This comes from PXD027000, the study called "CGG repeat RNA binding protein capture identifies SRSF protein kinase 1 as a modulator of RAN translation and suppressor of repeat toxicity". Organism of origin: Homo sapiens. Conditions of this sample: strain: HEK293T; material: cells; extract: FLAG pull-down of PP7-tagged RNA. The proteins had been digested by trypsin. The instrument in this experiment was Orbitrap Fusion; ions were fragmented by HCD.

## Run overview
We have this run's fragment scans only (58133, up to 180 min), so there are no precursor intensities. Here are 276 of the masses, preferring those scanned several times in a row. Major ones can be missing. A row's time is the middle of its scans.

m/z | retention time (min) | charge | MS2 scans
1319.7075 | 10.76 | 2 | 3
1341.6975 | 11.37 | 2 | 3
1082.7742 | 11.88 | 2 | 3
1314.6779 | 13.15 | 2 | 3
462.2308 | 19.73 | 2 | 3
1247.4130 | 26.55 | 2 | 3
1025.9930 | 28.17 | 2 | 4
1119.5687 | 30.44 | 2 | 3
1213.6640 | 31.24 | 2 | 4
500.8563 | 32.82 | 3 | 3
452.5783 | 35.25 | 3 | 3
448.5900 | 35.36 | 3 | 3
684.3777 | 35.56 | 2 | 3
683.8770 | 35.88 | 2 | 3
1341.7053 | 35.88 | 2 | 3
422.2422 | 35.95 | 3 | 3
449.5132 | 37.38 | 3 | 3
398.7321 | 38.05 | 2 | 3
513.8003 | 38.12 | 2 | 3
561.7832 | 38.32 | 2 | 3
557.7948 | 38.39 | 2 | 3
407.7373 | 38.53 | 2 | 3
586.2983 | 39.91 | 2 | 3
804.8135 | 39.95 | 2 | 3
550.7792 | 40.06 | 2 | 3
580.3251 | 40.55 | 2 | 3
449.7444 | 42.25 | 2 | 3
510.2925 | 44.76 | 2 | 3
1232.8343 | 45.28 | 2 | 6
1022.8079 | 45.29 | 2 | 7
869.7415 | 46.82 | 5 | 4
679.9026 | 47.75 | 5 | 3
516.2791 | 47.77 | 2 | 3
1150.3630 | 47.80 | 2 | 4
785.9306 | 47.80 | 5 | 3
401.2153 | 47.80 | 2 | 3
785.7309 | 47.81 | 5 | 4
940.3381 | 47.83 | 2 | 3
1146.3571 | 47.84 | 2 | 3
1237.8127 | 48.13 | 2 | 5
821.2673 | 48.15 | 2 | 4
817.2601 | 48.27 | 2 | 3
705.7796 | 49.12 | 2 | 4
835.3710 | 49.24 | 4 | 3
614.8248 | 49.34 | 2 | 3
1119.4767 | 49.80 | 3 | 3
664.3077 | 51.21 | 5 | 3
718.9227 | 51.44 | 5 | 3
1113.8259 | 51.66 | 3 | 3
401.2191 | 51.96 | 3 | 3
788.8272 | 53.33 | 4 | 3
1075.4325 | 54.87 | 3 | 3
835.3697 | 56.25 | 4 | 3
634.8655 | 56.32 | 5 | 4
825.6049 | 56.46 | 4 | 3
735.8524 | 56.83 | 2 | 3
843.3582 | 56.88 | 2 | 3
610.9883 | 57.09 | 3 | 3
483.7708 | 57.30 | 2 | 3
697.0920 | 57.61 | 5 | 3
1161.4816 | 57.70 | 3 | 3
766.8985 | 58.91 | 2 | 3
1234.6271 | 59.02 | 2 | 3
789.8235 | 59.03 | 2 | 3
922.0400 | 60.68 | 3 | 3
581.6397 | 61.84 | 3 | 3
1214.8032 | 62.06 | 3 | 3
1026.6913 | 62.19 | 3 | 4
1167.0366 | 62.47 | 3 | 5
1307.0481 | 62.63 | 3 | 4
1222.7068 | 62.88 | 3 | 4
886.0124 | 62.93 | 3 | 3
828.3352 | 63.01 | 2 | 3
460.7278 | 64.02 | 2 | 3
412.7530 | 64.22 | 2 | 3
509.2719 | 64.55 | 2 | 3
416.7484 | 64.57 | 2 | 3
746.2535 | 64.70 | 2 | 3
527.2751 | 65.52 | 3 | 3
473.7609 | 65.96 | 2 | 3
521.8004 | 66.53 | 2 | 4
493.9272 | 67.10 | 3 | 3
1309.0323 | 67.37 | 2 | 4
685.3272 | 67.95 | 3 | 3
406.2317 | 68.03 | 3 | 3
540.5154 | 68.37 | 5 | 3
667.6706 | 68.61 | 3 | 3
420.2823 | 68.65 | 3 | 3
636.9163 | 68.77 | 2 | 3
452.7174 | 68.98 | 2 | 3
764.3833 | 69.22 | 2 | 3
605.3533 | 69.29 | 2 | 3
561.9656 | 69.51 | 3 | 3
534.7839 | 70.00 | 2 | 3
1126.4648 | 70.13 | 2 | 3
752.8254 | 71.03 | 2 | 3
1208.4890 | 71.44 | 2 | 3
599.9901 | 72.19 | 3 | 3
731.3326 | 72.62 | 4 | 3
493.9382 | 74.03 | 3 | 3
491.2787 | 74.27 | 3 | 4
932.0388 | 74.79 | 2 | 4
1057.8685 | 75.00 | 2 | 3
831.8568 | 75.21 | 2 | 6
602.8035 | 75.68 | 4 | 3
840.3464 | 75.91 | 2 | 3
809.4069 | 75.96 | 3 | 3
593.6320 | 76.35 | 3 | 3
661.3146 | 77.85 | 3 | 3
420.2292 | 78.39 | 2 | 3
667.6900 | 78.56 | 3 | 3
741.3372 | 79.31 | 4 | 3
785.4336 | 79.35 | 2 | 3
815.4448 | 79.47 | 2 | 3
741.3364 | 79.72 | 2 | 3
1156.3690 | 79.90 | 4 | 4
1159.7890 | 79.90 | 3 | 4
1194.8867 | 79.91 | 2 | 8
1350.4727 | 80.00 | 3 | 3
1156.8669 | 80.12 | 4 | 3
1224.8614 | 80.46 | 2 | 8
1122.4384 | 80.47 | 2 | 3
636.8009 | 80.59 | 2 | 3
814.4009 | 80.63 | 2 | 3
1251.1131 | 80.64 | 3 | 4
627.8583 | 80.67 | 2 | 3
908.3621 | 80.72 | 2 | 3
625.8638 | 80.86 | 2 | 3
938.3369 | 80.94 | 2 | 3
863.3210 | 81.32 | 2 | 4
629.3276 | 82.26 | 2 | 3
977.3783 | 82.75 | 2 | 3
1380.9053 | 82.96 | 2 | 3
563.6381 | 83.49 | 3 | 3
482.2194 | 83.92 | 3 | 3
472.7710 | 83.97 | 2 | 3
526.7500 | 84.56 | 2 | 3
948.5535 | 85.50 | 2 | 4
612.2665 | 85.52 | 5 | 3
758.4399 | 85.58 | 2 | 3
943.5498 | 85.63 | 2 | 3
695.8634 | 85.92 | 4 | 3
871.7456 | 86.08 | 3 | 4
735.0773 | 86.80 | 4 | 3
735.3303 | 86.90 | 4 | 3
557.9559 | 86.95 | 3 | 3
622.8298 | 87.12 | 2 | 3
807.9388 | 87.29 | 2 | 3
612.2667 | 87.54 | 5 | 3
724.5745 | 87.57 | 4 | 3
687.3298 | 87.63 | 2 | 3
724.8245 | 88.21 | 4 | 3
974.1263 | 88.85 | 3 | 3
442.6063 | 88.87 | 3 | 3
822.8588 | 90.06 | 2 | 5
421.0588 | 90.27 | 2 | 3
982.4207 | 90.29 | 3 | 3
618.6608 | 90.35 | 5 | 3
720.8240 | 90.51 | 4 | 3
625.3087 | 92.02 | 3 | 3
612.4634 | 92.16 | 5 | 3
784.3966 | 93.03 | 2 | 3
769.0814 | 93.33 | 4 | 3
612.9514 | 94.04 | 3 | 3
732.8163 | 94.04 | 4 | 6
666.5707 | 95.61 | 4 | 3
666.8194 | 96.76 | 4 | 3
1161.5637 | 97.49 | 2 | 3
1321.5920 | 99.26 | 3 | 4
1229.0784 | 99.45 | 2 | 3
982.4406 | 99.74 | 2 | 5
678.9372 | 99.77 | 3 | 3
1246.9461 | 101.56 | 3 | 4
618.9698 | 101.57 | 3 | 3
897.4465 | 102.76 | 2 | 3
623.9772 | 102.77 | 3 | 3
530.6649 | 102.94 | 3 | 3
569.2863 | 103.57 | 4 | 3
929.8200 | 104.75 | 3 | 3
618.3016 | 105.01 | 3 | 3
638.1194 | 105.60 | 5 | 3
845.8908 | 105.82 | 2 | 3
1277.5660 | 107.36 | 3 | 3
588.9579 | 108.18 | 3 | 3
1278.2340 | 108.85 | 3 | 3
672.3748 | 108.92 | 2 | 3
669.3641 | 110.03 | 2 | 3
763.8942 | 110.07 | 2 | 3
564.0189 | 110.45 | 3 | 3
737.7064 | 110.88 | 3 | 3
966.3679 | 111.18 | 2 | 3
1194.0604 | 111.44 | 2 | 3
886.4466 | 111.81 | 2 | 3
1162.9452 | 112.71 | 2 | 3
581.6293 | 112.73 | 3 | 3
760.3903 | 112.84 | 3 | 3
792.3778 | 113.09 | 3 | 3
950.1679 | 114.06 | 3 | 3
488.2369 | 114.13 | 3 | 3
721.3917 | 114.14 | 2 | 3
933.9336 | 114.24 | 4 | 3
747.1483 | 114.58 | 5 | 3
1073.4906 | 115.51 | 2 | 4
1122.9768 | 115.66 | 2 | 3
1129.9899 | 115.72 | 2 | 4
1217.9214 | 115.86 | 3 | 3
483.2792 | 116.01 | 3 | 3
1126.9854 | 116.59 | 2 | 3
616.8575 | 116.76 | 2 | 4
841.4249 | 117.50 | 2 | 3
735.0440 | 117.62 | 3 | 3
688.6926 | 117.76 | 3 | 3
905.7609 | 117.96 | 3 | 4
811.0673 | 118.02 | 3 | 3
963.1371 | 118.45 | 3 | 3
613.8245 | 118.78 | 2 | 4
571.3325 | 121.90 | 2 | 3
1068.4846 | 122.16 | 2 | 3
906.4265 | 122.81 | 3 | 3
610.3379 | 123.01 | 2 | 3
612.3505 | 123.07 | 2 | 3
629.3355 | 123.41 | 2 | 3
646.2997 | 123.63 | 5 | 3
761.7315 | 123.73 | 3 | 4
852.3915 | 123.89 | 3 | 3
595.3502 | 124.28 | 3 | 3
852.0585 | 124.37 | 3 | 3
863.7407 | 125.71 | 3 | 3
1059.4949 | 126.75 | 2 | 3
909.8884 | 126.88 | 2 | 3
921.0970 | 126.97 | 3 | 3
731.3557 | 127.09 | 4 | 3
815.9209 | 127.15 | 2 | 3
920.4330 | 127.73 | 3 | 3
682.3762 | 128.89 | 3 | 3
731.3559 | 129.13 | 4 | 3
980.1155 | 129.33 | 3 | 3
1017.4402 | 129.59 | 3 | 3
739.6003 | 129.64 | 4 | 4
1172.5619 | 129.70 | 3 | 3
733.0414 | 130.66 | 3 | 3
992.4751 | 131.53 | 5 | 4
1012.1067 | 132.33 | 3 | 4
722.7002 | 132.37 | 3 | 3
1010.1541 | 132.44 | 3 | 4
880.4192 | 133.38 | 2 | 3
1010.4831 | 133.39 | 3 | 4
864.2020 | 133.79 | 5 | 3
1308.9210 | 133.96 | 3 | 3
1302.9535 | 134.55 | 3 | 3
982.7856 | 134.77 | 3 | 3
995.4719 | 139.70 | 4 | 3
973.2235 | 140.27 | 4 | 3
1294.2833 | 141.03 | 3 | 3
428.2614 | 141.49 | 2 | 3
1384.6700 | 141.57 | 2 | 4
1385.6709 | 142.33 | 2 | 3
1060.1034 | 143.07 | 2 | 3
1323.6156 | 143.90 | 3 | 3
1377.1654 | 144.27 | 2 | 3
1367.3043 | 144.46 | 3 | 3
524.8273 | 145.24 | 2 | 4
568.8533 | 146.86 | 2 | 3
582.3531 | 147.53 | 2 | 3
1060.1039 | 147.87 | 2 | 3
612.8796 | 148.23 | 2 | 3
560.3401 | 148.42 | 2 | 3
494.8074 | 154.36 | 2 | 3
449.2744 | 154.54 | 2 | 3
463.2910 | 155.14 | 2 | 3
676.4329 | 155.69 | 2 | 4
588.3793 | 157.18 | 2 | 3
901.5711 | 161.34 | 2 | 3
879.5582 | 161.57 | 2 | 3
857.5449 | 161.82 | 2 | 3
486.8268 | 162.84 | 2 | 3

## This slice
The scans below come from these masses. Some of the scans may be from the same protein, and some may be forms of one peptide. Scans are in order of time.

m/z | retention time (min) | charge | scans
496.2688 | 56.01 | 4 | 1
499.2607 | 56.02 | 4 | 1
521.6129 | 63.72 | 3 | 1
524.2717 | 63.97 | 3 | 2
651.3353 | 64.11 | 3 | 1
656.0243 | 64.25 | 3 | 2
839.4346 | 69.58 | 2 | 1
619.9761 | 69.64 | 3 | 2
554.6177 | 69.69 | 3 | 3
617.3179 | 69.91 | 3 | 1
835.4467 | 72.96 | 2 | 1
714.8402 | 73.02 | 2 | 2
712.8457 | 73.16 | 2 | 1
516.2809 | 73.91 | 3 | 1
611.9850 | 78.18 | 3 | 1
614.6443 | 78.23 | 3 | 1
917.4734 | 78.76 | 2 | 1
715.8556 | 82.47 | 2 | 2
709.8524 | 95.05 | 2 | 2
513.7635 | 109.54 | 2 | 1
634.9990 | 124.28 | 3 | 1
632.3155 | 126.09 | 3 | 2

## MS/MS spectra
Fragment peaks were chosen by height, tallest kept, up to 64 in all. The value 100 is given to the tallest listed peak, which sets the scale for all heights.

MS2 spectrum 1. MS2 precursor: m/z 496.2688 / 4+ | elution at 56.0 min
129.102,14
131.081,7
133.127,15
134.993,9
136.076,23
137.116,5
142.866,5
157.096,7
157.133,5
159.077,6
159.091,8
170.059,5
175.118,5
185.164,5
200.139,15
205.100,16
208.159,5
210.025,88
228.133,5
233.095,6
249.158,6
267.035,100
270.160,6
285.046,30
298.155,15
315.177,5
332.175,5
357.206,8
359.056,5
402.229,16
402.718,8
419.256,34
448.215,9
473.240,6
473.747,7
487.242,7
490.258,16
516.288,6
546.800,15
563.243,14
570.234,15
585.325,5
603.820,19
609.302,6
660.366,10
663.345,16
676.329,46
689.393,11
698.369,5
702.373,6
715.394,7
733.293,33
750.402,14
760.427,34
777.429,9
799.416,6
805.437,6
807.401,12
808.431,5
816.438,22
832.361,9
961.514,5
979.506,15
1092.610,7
Plausible peptides:
- K[Label:2H(4)]TGQPM[Oxidation]INLYTDR[Label:13C(6)]ETGK[Label:2H(4)] 0.95
Ions assigned: 133.127 y(1)-H2O, 136.076 immonium Y, 208.159 y(2), 332.175 b(6)++, 402.229 b(4)-NH3, 419.256 b(4), 490.258 y(8)++, 546.800 y(9)++, 603.820 y(10)++, 660.366 y(11)++, 663.345 b(6), 698.369 y(6)-NH3, 715.394 y(6), 799.416 y(7)-NH3, 816.438 y(7), 979.506 y(8)

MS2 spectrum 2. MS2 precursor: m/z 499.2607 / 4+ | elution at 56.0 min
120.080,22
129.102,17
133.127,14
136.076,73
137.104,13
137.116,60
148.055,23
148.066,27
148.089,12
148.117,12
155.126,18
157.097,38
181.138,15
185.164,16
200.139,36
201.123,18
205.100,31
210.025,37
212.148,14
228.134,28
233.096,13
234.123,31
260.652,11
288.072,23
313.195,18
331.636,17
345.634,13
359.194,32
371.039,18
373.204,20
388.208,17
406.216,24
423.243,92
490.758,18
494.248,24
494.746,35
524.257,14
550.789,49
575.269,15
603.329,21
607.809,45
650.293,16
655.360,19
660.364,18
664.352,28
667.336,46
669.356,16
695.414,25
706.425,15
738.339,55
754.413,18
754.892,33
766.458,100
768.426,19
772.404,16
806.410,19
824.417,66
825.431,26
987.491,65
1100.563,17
Plausible peptides:
- K[Label:13C(6)15N(2)]TGQPM[Oxidation]INLYTDR[Label:13C(6)15N(4)]ETGK[Label:13C(6)15N(2)] 0.98
Ions assigned: 136.076 immonium Y, 137.116 y(1)-H2O, 155.126 y(1), 212.148 y(2), 260.652 b(5)++, 313.195 y(3), 406.216 b(4)-NH3, 423.243 b(4), 494.248 y(8)++, 550.789 y(9)++, 607.809 y(10)++, 650.293 b(6)-NH3, 655.360 y(11)-H2O++, 664.352 y(11)++, 667.336 b(6), 806.410 y(7)-H2O, 824.417 y(7), 987.491 y(8), 1100.563 y(9)

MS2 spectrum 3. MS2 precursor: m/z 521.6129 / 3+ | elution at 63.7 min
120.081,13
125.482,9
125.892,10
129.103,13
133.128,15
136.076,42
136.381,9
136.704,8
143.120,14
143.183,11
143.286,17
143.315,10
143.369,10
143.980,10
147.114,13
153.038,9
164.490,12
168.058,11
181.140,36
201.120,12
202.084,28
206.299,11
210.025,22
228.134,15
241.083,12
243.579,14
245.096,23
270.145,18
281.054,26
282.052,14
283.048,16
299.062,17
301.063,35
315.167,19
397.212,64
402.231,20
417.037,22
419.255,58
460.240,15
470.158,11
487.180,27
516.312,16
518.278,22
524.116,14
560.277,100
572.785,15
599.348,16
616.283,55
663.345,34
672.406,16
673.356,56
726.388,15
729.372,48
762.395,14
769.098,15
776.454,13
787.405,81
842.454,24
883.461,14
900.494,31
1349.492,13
Compared with scan 1, this peptide measures about 419.23 Da lighter. Shared peaks include that scan's b(4) and b(6). Moved by the same mass: scan 1's y(7) to 397.212 (y(3) here), y(8) to 560.277 (y(4) here).
Plausible peptides:
- K[Label:2H(4)]TGQPM[Oxidation]INLYTDR[Label:13C(6)] 0.95
Ions assigned: 136.076 immonium Y, 181.140 y(1), 228.134 int(IN), 245.096 int(PM[Oxidation]), 397.212 y(3), 402.231 b(4)-NH3, 419.255 b(4), 516.312 b(5), 560.277 y(4), 572.785 y(9)++, 599.348 b(6)-CH4SO, 663.345 b(6), 673.356 y(5), 787.405 y(6), 883.461 y(7)-NH3, 900.494 y(7)

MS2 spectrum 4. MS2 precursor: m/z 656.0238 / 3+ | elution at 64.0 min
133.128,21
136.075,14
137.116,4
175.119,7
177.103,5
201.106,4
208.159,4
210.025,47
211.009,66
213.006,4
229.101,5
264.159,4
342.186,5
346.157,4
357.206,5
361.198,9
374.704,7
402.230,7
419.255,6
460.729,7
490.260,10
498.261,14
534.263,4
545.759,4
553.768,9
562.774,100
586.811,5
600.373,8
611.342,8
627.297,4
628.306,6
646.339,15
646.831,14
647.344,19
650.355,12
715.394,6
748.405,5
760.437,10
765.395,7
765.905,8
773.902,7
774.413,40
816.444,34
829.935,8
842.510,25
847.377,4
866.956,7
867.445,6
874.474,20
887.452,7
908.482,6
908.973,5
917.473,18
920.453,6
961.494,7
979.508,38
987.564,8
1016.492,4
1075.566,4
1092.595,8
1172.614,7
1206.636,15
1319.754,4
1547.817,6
Against scan 1, this peptide measures about 16.00 Da lighter. Recurring here: scan 1's b(4), y(2), y(6), y(7), y(8) and y(8)++. Shifted by that mass: that scan's b(6) to 647.344.
Plausible peptides:
- K[Label:2H(4)]TGQPMINLYTDR[Label:13C(6)]ETGK[Label:2H(4)] 0.99
Ions assigned: 133.128 y(1)-H2O, 136.075 immonium Y, 201.106 int(PM-CO), 208.159 y(2), 229.101 int(PM), 342.186 int(PMI), 402.230 b(4)-NH3, 419.255 b(4), 490.260 y(8)++, 600.373 y(5), 647.344 b(6), 650.355 p-NH3+++, 715.394 y(6), 760.437 b(7), 765.395 y(13)-H2O++, 765.905 y(13)-NH3++, 774.413 y(13)++, 816.444 y(7), 829.935 y(14)-NH3++, 866.956 y(15)++, 874.474 b(8), 908.482 b(16)++, 908.973 y(16)-NH3++, 917.473 y(16)++, 961.494 y(8)-H2O, 979.508 y(8), 987.564 b(9), 1075.566 y(9)-NH3, 1092.595 y(9), 1206.636 y(10), 1547.817 y(13)

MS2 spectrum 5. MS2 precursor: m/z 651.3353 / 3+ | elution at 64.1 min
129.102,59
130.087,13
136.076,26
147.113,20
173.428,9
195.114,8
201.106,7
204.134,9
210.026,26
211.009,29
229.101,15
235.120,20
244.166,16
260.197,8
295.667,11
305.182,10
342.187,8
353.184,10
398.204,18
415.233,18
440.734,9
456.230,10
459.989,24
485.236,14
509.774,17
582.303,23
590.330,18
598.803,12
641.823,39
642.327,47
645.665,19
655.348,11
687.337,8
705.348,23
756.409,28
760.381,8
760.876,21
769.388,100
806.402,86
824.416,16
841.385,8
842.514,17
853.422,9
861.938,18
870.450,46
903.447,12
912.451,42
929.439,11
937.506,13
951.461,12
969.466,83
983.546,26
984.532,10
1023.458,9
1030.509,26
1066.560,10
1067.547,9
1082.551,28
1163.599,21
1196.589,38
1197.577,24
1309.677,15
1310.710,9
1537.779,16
Plausible peptides:
- KTGQPMINLYTDRETGK 0.99
Ions assigned: 129.102 y(1)-H2O, 130.087 y(1)-NH3, 136.076 immonium Y, 147.113 y(1), 201.106 int(PM-CO), 204.134 y(2), 229.101 int(PM), 295.667 y(5)++, 305.182 y(3), 342.187 int(PMI), 353.184 y(6)++, 398.204 b(4)-NH3, 415.233 b(4), 456.230 int(PMIN), 485.236 y(8)++, 590.330 y(5), 598.803 y(10)++, 645.665 p-NH3+++, 655.348 y(11)++, 687.337 y(6)-H2O, 705.348 y(6), 756.409 b(7), 760.381 y(13)-H2O++, 760.876 y(13)-NH3++, 769.388 y(13)++, 806.402 y(7), 824.416 b(14)++, 853.422 b(8)-NH3, 861.938 y(15)++, 870.450 b(8), 903.447 b(16)++, 912.451 y(16)++, 951.461 y(8)-H2O, 969.466 y(8), 983.546 b(9), 1082.551 y(9), 1196.589 y(10), 1309.677 y(11), 1537.779 y(13)

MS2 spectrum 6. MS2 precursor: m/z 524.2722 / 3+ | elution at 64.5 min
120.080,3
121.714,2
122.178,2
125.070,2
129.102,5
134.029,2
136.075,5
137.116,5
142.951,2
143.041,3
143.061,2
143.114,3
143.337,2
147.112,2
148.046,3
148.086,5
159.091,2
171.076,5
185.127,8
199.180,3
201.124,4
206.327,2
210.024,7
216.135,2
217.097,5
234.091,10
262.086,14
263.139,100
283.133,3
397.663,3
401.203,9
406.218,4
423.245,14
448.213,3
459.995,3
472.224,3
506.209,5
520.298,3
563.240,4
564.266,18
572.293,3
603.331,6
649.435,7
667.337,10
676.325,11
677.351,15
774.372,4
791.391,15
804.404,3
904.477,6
Against scan 2, this peptide measures about 423.22 Da lighter. The peaks in common include that scan's b(4) and b(6). Moved by the same mass: that scan's y(7) to 401.203 (y(3) here), y(8) to 564.266 (y(4) here), y(9) to 677.351 (y(5) here).
Plausible peptides:
- K[Label:13C(6)15N(2)]TGQPM[Oxidation]INLYTDR[Label:13C(6)15N(4)] 0.98
Ions assigned: 136.075 immonium Y, 185.127 y(1), 401.203 y(3), 406.218 b(4)-NH3, 423.245 b(4), 472.224 int(PM[Oxidation]IN), 520.298 b(5), 564.266 y(4), 603.331 b(6)-CH4SO, 667.337 b(6), 677.351 y(5), 774.372 y(6)-NH3, 791.391 y(6), 904.477 y(7)

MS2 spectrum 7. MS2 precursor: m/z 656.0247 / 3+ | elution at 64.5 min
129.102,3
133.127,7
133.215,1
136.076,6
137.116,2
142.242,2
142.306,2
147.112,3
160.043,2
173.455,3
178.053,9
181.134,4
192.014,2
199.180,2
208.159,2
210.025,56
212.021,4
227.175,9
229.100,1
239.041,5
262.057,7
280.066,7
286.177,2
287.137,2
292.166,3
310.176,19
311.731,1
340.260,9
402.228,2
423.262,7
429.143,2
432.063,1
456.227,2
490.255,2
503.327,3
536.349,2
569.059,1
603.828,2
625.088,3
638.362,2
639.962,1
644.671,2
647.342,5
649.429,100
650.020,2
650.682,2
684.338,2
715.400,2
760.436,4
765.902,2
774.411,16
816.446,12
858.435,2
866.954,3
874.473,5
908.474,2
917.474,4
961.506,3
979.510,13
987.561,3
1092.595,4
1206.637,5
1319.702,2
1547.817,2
Same precursor as scan 4. Shared peaks include scan 4's y(8), y(8)++, y(9), y(10), y(13), y(13)++, y(15)++ and y(16)++.
Plausible peptides:
- K[Label:2H(4)]TGQPMINLYTDR[Label:13C(6)]ETGK[Label:2H(4)] 0.99
Ions assigned: 133.127 y(1)-H2O, 136.076 immonium Y, 208.159 y(2), 287.137 int(TGQ), 402.228 b(4)-NH3, 456.227 int(PMIN), 490.255 y(8)++, 603.828 y(10)++, 647.342 b(6), 650.020 p-H2O+++, 715.400 y(6), 760.436 b(7), 765.902 y(13)-NH3++, 774.411 y(13)++, 816.446 y(7), 858.435 y(15)-NH3++, 866.954 y(15)++, 874.473 b(8), 908.474 b(16)++, 917.474 y(16)++, 961.506 y(8)-H2O, 979.510 y(8), 987.561 b(9), 1092.595 y(9), 1206.637 y(10), 1547.817 y(13)

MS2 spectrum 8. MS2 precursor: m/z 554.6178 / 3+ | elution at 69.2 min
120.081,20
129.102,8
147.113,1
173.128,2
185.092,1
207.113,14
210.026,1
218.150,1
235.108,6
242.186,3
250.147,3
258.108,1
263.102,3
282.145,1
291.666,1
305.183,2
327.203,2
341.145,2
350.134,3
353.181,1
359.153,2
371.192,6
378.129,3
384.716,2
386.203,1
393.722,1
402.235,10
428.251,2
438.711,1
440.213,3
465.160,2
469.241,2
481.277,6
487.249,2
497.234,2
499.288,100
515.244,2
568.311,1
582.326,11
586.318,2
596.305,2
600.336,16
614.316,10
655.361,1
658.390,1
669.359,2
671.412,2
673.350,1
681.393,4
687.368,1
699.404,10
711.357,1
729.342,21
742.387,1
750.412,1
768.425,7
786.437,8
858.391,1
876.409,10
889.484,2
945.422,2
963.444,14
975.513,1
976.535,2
Plausible peptides:
- LKGEATVSFDDPPSAK 0.99
Ions assigned: 120.081 immonium F, 129.102 y(1)-H2O, 147.113 y(1), 185.092 int(PS), 207.113 int(SF-CO), 218.150 y(2), 235.108 int(SF), 242.186 b(2), 250.147 b(5)++, 258.108 int(GEA), 263.102 int(FD), 282.145 int(PPS), 291.666 b(6)-H2O++, 305.183 y(3), 350.134 int(SFD), 353.181 int(PPSA), 378.129 int(FDD), 384.716 b(8)-H2O++, 386.203 int(KGEA), 393.722 b(8)++, 402.235 y(4), 428.251 b(4), 438.711 y(8)++, 465.160 int(SFDD), 481.277 b(5)-H2O, 499.288 b(5), 582.326 b(6)-H2O, 596.305 y(6)-H2O, 600.336 b(6), 614.316 y(6), 671.412 a(7), 681.393 b(7)-H2O, 699.404 b(7), 729.342 y(7), 768.425 b(8)-H2O, 786.437 b(8), 876.409 y(8), 963.444 y(9)

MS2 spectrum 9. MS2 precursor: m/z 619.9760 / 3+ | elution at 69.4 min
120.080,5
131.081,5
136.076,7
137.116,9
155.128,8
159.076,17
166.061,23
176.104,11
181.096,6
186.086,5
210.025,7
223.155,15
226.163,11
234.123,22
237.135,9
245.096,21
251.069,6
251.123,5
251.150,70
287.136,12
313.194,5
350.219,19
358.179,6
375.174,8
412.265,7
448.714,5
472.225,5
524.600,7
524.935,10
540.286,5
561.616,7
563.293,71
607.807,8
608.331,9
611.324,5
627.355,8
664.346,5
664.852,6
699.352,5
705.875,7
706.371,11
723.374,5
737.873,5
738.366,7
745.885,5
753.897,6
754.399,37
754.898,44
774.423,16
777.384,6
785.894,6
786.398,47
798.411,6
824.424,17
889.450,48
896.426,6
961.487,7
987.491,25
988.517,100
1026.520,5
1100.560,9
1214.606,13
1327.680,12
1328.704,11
Relative to scan 2, the neutral mass is about 136.11 Da lighter. Recurring here: scan 2's y(1), y(3), y(7), y(8), y(9), y(10)++ and y(11)++. Moved by the same mass: that scan's b(4) to 287.136 (b(3) here).
Plausible peptides:
- TGQPM[Oxidation]INLYTDR[Label:13C(6)15N(4)]ETGK[Label:13C(6)15N(2)] 0.98
Ions assigned: 131.081 a(2), 136.076 immonium Y, 137.116 y(1)-H2O, 155.128 y(1), 159.076 b(2), 287.136 b(3), 313.194 y(3), 358.179 int(PM[Oxidation]I), 472.225 int(PM[Oxidation]IN), 524.600 y(13)+++, 524.935 y(13)+++ isotope, 607.807 y(10)++, 664.346 y(11)++, 664.852 y(11)++ isotope, 705.875 y(12)-CH4SO++, 706.371 y(12)-CH4SO++ isotope, 723.374 y(6), 737.873 y(12)++, 754.399 y(13)-CH4SO++, 754.898 y(13)-CH4SO++ isotope, 777.384 y(13)-H2O++, 786.398 y(13)++, 824.424 y(7), 987.491 y(8), 1100.560 y(9), 1214.606 y(10), 1327.680 y(11)

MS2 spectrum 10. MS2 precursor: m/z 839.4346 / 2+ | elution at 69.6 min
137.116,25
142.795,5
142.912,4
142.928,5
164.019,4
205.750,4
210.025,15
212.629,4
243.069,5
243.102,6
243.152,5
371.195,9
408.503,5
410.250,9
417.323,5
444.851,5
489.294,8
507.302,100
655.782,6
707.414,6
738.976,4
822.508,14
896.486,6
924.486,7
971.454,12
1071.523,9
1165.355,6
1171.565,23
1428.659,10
Plausible peptides:
- LK[Label:13C(6)15N(2)]GEATVSFDDPPSAK[Label:13C(6)15N(2)] 0.75
- other 0.25
Ions assigned: 137.116 y(1)-H2O, 410.250 y(4), 489.294 b(5)-H2O, 507.302 b(5), 707.414 b(7), 924.486 b(9)-NH3, 971.454 y(9), 1171.565 b(11), 1428.659 y(14)

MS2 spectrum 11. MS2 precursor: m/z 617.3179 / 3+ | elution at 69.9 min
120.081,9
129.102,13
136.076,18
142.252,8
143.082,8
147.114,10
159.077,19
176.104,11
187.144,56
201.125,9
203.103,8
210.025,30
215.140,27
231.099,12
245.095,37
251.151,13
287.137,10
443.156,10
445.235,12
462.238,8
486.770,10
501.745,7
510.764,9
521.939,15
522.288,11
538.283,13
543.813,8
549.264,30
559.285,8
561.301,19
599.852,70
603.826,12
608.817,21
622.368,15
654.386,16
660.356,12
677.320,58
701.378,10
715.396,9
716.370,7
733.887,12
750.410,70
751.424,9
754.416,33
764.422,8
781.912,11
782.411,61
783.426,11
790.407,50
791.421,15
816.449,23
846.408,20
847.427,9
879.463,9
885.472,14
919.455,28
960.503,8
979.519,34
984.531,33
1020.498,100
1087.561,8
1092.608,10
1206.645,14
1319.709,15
Compared with scan 1, the neutral mass is about 132.11 Da lighter. The peaks in common include that scan's y(6), y(7), y(8), y(10)++ and y(11)++. Shifted by that mass: that scan's b(4) to 287.137 (b(3) here).
Plausible peptides:
- TGQPM[Oxidation]INLYTDR[Label:13C(6)]ETGK[Label:2H(4)] 0.99
Ions assigned: 136.076 immonium Y, 159.077 b(2), 287.137 b(3), 538.283 y(9)-NH3++, 603.826 y(10)++, 660.356 y(11)++, 715.396 y(6), 733.887 y(12)++, 750.410 y(13)-CH4SO++, 782.411 y(13)++, 816.449 y(7), 979.519 y(8), 1092.608 y(9), 1206.645 y(10), 1319.709 y(11)

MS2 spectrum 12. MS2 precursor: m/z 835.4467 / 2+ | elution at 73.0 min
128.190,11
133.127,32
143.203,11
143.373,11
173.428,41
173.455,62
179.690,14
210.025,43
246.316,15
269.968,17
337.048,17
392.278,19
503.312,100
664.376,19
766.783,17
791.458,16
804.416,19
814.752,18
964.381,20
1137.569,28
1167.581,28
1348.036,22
Plausible peptides:
- LK[Label:2H(4)]GEATVSFDDPPSAK[Label:2H(4)] 0.45
- other 0.55
Ions assigned: 133.127 y(1)-H2O, 503.312 b(5), 1167.581 b(11)

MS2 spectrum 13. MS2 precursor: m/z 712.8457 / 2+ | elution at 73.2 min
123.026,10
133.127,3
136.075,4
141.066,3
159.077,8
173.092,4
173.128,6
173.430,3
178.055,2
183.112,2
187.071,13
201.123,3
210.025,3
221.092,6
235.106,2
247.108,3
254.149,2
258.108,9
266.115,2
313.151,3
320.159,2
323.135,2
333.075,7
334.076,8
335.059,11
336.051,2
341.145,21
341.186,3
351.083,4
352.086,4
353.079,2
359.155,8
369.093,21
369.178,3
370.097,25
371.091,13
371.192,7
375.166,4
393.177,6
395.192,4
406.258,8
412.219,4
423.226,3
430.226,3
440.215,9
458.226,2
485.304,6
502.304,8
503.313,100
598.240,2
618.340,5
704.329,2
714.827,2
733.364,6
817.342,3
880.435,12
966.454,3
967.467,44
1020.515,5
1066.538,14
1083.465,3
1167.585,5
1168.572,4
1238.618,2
Plausible peptides:
- GEATVSFDDPPSAK[Label:2H(4)] 0.99
Ions assigned: 133.127 y(1)-H2O, 159.077 a(2), 173.092 int(AT), 173.128 int(TV-CO), 183.112 int(TV-H2O), 187.071 b(2), 201.123 int(TV), 235.106 int(SF), 258.108 b(3), 341.145 b(4)-H2O, 359.155 b(4), 406.258 y(4), 440.215 b(5)-H2O, 458.226 b(5), 485.304 y(5)-H2O, 503.313 y(5), 618.340 y(6), 704.329 p-NH3++, 733.364 y(7), 880.435 y(8), 967.467 y(9), 1066.538 y(10), 1167.585 y(11), 1238.618 y(12)

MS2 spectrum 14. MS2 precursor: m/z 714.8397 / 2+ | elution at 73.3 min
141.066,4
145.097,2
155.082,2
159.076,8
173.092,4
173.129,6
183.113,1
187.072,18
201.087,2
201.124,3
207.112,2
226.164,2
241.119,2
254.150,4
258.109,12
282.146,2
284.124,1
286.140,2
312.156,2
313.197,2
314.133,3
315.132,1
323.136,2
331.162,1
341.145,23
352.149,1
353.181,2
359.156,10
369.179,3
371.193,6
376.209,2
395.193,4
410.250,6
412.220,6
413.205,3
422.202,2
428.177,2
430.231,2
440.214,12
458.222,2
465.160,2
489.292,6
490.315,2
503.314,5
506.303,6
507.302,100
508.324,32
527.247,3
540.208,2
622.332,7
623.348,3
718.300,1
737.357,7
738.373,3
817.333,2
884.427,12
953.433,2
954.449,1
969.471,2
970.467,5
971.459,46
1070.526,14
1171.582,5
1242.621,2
Relative to scan 13, this peptide measures about 3.99 Da heavier. Recurring here: that scan's b(2), b(3), b(4) and b(5). Moved by the same mass: that scan's y(4) to 410.250, y(5) to 507.302, y(6) to 622.332, y(7) to 737.357, y(8) to 884.427.
Plausible peptides:
- GEATVSFDDPPSAK[Label:13C(6)15N(2)] 0.99
Ions assigned: 145.097 int(AT-CO), 155.082 int(AT-H2O), 159.076 a(2), 173.092 int(AT), 173.129 int(TV-CO), 183.113 int(TV-H2O), 187.072 b(2), 201.087 int(EA), 201.124 int(TV), 226.164 y(2), 258.109 b(3), 282.146 int(PPS), 313.197 y(3), 331.162 a(4), 341.145 b(4)-H2O, 353.181 int(PPSA), 359.156 b(4), 369.179 y(7)++, 410.250 y(4), 430.231 a(5), 440.214 b(5)-H2O, 458.222 b(5), 465.160 int(SFDD), 489.292 y(5)-H2O, 507.302 y(5), 527.247 b(6)-H2O, 622.332 y(6), 737.357 y(7), 884.427 y(8), 971.459 y(9), 1070.526 y(10), 1171.582 y(11), 1242.621 y(12)

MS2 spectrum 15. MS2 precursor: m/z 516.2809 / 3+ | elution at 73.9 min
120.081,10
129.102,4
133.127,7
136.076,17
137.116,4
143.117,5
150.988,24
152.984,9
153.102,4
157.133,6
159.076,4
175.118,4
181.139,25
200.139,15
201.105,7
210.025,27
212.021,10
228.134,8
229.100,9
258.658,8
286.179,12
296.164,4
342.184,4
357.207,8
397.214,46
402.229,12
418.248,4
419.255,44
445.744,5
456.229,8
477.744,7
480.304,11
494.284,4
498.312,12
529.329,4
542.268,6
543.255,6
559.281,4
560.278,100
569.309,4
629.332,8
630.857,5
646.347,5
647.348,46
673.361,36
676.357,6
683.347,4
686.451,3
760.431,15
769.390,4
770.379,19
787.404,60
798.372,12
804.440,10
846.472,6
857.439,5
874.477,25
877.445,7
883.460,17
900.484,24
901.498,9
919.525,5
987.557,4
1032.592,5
Relative to scan 3, this peptide measures about 16.00 Da lighter. Recurring here: that scan's b(4), y(1), y(3), y(4), y(5), y(6) and y(7). Shifted by that mass: that scan's b(6) to 647.348.
Plausible peptides:
- K[Label:2H(4)]TGQPMINLYTDR[Label:13C(6)] 0.99
Ions assigned: 136.076 immonium Y, 159.076 int(TG), 181.139 y(1), 200.139 int(IN-CO), 201.105 int(PM-CO), 228.134 int(IN), 229.100 int(PM), 258.658 b(5)++, 296.164 y(2), 342.184 int(PMI), 397.214 y(3), 402.229 b(4)-NH3, 419.255 b(4), 456.229 int(PMIN), 494.284 b(9)++, 542.268 y(4)-H2O, 543.255 y(4)-NH3, 560.278 y(4), 569.309 int(PMINL), 629.332 b(6)-H2O, 647.348 b(6), 673.361 y(5), 760.431 b(7), 769.390 y(6)-H2O, 770.379 y(6)-NH3, 787.404 y(6), 874.477 b(8), 883.460 y(7)-NH3, 900.484 y(7), 987.557 b(9)

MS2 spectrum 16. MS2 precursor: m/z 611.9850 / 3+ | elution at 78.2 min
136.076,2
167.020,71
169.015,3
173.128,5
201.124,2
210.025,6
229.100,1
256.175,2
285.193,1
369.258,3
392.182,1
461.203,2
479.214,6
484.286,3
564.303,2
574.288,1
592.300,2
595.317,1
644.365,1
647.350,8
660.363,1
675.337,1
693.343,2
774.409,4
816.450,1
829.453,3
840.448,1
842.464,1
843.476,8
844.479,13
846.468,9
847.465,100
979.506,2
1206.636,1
Compared with scan 11, this peptide measures about 16.00 Da lighter. The peaks in common include scan 11's y(7), y(8), y(10) and y(11)++. Shifted by that mass, divided by the ion's charge: that scan's y(13)++ to 774.409.
Plausible peptides:
- TGQPMINLYTDR[Label:13C(6)]ETGK[Label:2H(4)] 0.85
- other 0.15
Ions assigned: 136.076 immonium Y, 660.363 y(11)++, 774.409 y(13)++, 816.450 y(7), 979.506 y(8), 1206.636 y(10)

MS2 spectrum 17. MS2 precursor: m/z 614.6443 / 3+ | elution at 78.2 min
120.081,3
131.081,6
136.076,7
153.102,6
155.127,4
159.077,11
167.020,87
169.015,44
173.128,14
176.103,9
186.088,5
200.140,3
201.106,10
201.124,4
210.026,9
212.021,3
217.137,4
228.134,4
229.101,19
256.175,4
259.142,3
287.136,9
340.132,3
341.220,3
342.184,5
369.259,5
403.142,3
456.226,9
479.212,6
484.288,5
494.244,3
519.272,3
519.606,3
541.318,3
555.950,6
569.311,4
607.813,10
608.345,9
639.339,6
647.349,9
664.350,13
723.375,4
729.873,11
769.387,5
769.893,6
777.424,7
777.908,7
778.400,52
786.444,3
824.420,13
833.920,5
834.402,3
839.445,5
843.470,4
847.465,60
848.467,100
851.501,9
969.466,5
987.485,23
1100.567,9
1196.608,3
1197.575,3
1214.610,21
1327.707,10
Relative to scan 9, this peptide measures about 16.00 Da lighter. Recurring here: scan 9's y(6), y(7), y(8), y(9), y(10), y(10)++, y(11) and y(11)++. Shifted by that mass, divided by the ion's charge: that scan's y(12)++ to 729.873, y(13)++ to 778.400.
Plausible peptides:
- TGQPMINLYTDR[Label:13C(6)15N(4)]ETGK[Label:13C(6)15N(2)] 0.99
Ions assigned: 131.081 a(2), 136.076 immonium Y, 155.127 y(1), 159.077 b(2), 259.142 a(3), 287.136 b(3), 341.220 int(INL), 342.184 int(PMI), 456.226 int(PMIN), 494.244 y(8)++, 569.311 int(PMINL), 607.813 y(10)++, 608.345 y(5), 664.350 y(11)++, 723.375 y(6), 729.873 y(12)++, 769.387 y(13)-H2O++, 769.893 y(13)-NH3++, 778.400 y(13)++, 824.420 y(7), 833.920 y(14)-NH3++, 969.466 y(8)-H2O, 987.485 y(8), 1100.567 y(9), 1196.608 y(10)-H2O, 1197.575 y(10)-NH3, 1214.610 y(10), 1327.707 y(11)

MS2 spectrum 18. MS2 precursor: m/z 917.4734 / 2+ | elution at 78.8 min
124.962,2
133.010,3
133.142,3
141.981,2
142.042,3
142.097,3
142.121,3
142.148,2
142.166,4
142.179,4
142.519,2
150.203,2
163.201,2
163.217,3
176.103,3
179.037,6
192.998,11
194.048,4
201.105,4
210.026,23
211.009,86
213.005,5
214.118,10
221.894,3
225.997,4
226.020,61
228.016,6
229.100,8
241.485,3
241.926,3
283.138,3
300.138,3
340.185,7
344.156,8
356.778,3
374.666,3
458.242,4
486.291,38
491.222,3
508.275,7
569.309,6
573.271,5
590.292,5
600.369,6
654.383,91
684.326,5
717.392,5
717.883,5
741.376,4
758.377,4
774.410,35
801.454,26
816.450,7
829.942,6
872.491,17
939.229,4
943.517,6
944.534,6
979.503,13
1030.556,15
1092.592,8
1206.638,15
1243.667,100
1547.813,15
The same neutral mass as scan 16, in a different charge state. The peaks in common include that scan's y(7), y(8), y(10) and y(13)++.
Plausible peptides:
- TGQPMINLYTDR[Label:13C(6)]ETGK[Label:2H(4)] 0.75
- other 0.25
Ions assigned: 600.369 y(5), 774.410 y(13)++, 816.450 y(7), 979.503 y(8), 1092.592 y(9), 1206.638 y(10), 1547.813 y(13)

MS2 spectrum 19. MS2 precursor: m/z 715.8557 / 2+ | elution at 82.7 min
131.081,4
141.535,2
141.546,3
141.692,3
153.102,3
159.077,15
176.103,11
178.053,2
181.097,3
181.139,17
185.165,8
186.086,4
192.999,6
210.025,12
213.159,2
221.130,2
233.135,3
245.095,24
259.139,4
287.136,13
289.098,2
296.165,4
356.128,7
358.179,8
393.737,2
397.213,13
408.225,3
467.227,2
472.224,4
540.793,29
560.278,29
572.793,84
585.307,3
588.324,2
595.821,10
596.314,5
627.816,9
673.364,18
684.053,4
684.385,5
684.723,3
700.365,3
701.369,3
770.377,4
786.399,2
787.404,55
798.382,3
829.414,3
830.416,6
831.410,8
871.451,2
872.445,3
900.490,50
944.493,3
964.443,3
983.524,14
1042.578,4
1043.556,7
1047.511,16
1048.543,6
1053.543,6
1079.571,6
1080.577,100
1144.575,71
Against scan 3, this peptide measures about 132.12 Da lighter. Shared peaks include scan 3's y(1), y(3), y(4), y(5), y(6), y(7) and y(9)++. Shifted by that mass: scan 3's b(4) to 287.136 (b(3) here).
Plausible peptides:
- TGQPM[Oxidation]INLYTDR[Label:13C(6)] 0.99
Ions assigned: 131.081 a(2), 159.077 b(2), 181.139 y(1), 186.086 int(GQ), 245.095 int(PM[Oxidation]), 259.139 a(3), 287.136 b(3), 296.165 y(2), 358.179 int(PM[Oxidation]I), 397.213 y(3), 467.227 b(5)-CH4SO, 472.224 int(PM[Oxidation]IN), 540.793 y(9)-CH4SO++, 560.278 y(4), 572.793 y(9)++, 585.307 int(PM[Oxidation]INL), 627.816 y(10)-H2O++, 673.364 y(5), 770.377 y(6)-NH3, 787.404 y(6), 900.490 y(7), 983.524 y(8)-CH4SO, 1080.577 y(9)-CH4SO, 1144.575 y(9)

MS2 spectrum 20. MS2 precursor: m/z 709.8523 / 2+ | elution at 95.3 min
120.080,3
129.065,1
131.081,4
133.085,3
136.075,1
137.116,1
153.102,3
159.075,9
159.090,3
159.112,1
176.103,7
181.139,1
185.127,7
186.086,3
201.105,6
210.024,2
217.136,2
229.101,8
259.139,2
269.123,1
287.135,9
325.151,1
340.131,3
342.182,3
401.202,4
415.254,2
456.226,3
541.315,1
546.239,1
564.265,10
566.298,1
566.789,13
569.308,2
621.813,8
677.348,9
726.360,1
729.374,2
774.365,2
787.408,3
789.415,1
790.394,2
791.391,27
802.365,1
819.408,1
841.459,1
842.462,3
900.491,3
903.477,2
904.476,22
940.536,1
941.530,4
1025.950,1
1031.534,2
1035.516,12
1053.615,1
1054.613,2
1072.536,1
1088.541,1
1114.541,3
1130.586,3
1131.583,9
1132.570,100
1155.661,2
Relative to scan 17, the neutral mass is about 423.22 Da lighter. The peaks in common include scan 17's b(2) and b(3). Moved by the same mass: scan 17's y(5) to 185.127 (y(1) here), y(7) to 401.202 (y(3) here), y(8) to 564.265 (y(4) here), y(9) to 677.348 (y(5) here), y(10) to 791.391 (y(6) here).
Plausible peptides:
- TGQPMINLYTDR[Label:13C(6)15N(4)] 0.99
Ions assigned: 131.081 a(2), 136.075 immonium Y, 159.075 b(2), 185.127 y(1), 186.086 int(GQ), 201.105 int(PM-CO), 229.101 int(PM), 259.139 a(3), 269.123 b(3)-H2O, 287.135 b(3), 342.182 int(PMI), 401.202 y(3), 456.226 int(PMIN), 564.265 y(4), 566.789 y(9)++, 569.308 int(PMINL), 621.813 y(10)-H2O++, 677.348 y(5), 774.365 y(6)-NH3, 791.391 y(6), 904.476 y(7), 1035.516 y(8), 1132.570 y(9)

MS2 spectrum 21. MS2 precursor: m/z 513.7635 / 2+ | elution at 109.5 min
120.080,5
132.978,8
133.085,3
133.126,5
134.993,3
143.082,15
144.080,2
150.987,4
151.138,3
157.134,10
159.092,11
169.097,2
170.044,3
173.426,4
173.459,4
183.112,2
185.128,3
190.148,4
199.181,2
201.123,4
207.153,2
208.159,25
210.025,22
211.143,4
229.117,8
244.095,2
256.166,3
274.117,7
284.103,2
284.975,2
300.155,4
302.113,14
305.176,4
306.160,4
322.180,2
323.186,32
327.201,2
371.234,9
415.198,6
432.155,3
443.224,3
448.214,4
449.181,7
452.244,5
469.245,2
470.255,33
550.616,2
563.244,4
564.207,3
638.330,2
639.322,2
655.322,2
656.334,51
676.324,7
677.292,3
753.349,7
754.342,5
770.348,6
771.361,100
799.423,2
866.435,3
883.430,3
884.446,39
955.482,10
Plausible peptides:
- AAIDWFDGK[Label:2H(4)] 0.99
Ions assigned: 120.080 immonium F, 133.126 y(1)-H2O, 143.082 b(2), 151.138 y(1), 157.134 int(AI-CO), 159.092 immonium W, 185.128 int(AI), 190.148 y(2)-H2O, 201.123 int(ID-CO), 208.159 y(2), 229.117 int(ID), 256.166 b(3), 274.117 int(DW-CO), 300.155 int(AID), 302.113 int(DW), 305.176 y(3)-H2O, 306.160 y(3)-NH3, 323.186 y(3), 415.198 int(IDW), 449.181 int(DWF), 452.244 y(4)-H2O, 470.255 y(4), 564.207 int(DWFD), 638.330 y(5)-H2O, 656.334 y(5), 753.349 y(6)-H2O, 754.342 y(6)-NH3, 771.361 y(6), 866.435 y(7)-H2O, 884.446 y(7), 955.482 y(8)

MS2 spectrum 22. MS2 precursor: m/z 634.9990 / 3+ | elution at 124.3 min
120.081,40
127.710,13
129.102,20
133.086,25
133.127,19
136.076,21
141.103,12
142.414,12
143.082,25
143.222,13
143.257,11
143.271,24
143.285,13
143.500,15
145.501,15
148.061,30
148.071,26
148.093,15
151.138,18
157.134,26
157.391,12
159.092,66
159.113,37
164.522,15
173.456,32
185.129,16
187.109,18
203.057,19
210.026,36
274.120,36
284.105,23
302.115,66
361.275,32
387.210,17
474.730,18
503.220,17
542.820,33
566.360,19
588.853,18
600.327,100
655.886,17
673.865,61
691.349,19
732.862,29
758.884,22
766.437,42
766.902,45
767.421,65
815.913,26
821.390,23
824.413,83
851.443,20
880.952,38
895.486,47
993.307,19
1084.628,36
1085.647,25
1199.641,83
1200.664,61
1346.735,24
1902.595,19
Relative to scan 21, this peptide measures about 876.46 Da heavier. Recurring here: that scan's b(2) and y(1). Shifted by that mass: scan 21's y(2) to 1084.628 (y(10) here), y(3) to 1199.641 (y(11) here), y(4) to 1346.735 (y(12) here).
Plausible peptides:
- AAIDWFDGK[Label:2H(4)]EFSGNPIK[Label:2H(4)] 0.99
Ions assigned: 120.081 immonium F, 133.127 y(1)-H2O, 143.082 b(2), 151.138 y(1), 157.134 int(AI-CO), 159.092 immonium W, 185.129 int(AI), 274.120 int(DW-CO), 302.115 int(DW), 361.275 y(3), 542.820 y(10)++, 600.327 y(11)++, 673.865 y(12)++, 766.437 y(7), 766.902 y(13)++, 815.913 y(14)-NH3++, 824.413 y(14)++, 880.952 y(15)++, 895.486 y(8), 1084.628 y(10), 1199.641 y(11), 1346.735 y(12)

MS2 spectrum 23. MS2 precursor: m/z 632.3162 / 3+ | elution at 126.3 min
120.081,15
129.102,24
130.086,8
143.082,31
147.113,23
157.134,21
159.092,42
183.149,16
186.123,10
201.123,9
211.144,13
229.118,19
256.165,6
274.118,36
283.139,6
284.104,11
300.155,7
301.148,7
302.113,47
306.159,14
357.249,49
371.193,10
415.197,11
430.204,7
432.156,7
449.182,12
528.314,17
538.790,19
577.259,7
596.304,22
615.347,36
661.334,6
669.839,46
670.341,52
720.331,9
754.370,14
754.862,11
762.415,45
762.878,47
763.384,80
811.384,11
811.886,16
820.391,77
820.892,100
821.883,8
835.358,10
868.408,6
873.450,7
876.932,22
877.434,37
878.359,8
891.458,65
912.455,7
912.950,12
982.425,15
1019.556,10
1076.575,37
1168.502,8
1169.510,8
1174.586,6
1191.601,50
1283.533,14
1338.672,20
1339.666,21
Against scan 22, the neutral mass is about 8.05 Da lighter. The peaks in common include that scan's b(2). Moved by the same mass, divided by the ion's charge: that scan's y(10) to 1076.575, y(10)++ to 538.790, y(11) to 1191.601, y(11)++ to 596.304, y(12) to 1338.672.
Plausible peptides:
- AAIDWFDGKEFSGNPIK 0.99
Ions assigned: 120.081 immonium F, 129.102 y(1)-H2O, 130.086 y(1)-NH3, 143.082 b(2), 147.113 y(1), 159.092 immonium W, 183.149 int(PI-CO), 186.123 int(GK), 201.123 int(ID-CO), 211.144 int(PI), 229.118 int(ID), 256.165 b(3), 274.118 int(DW-CO), 300.155 int(AID), 301.148 int(DGK), 302.113 int(DW), 357.249 y(3), 371.193 b(4), 415.197 int(IDW), 449.182 int(DWF), 528.314 y(5), 538.790 y(10)++, 596.304 y(11)++, 615.347 y(6), 669.839 y(12)++, 670.341 y(12)++ isotope, 754.370 y(13)-NH3++, 762.415 y(7), 762.878 y(13)++, 763.384 y(13)++ isotope, 811.384 y(14)-H2O++, 811.886 y(14)-NH3++, 820.391 y(14)++, 820.892 y(14)++ isotope, 873.450 y(8)-H2O, 876.932 y(15)++, 877.434 y(15)++ isotope, 891.458 y(8), 912.455 y(16)++, 912.950 y(16)++ isotope, 1019.556 y(9), 1076.575 y(10), 1191.601 y(11), 1338.672 y(12), 1339.666 y(12) isotope

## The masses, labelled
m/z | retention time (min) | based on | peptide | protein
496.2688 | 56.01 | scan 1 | K[Label:2H(4)]TGQPM[Oxidation]INLYTDR[Label:13C(6)]ETGK[Label:2H(4)] | FUS
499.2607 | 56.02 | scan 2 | K[Label:13C(6)15N(2)]TGQPM[Oxidation]INLYTDR[Label:13C(6)15N(4)]ETGK[Label:13C(6)15N(2)] | FUS
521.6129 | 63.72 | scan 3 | K[Label:2H(4)]TGQPM[Oxidation]INLYTDR[Label:13C(6)] | FUS
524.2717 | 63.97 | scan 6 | K[Label:13C(6)15N(2)]TGQPM[Oxidation]INLYTDR[Label:13C(6)15N(4)] | FUS
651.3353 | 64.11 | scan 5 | KTGQPMINLYTDRETGK | FUS
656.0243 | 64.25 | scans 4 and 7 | K[Label:2H(4)]TGQPMINLYTDR[Label:13C(6)]ETGK[Label:2H(4)] | FUS
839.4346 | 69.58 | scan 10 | LK[Label:13C(6)15N(2)]GEATVSFDDPPSAK[Label:13C(6)15N(2)] (uncertain) | FUS, if the peptide is right
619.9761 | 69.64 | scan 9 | TGQPM[Oxidation]INLYTDR[Label:13C(6)15N(4)]ETGK[Label:13C(6)15N(2)] | FUS
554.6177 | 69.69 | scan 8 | LKGEATVSFDDPPSAK | FUS
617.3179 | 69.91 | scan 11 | TGQPM[Oxidation]INLYTDR[Label:13C(6)]ETGK[Label:2H(4)] | FUS
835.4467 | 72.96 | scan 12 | LK[Label:2H(4)]GEATVSFDDPPSAK[Label:2H(4)] (only a guess) | FUS, if the peptide is right
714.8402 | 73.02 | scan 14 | GEATVSFDDPPSAK[Label:13C(6)15N(2)] | FUS (or a close relative)
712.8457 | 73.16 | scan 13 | GEATVSFDDPPSAK[Label:2H(4)] | FUS (or a close relative)
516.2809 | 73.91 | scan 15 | K[Label:2H(4)]TGQPMINLYTDR[Label:13C(6)] | FUS
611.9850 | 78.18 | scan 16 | TGQPMINLYTDR[Label:13C(6)]ETGK[Label:2H(4)] | FUS
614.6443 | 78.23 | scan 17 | TGQPMINLYTDR[Label:13C(6)15N(4)]ETGK[Label:13C(6)15N(2)] | FUS
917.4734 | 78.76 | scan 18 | TGQPMINLYTDR[Label:13C(6)]ETGK[Label:2H(4)] (uncertain) | FUS, if the peptide is right
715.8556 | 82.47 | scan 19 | TGQPM[Oxidation]INLYTDR[Label:13C(6)] | FUS
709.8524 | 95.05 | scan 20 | TGQPMINLYTDR[Label:13C(6)15N(4)] | FUS
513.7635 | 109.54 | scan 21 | AAIDWFDGK[Label:2H(4)] | FUS (or a close relative)
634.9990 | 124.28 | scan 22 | AAIDWFDGK[Label:2H(4)]EFSGNPIK[Label:2H(4)] | FUS
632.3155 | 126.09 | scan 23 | AAIDWFDGKEFSGNPIK | FUS

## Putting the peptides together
- Scans 1, 2, 3, 4, 5, 6, 7, 8, 9, 11, 13, 14, 15, 16, 17, 19, 20, 21, 22 and 23: 8 peptides of RNA-binding protein FUS (FUS, P35637). These scans cover residues 316-365 of its 526 residues. 2 of the peptides could also come from a close relative. Scans 10, 12 and 18 may belong here too.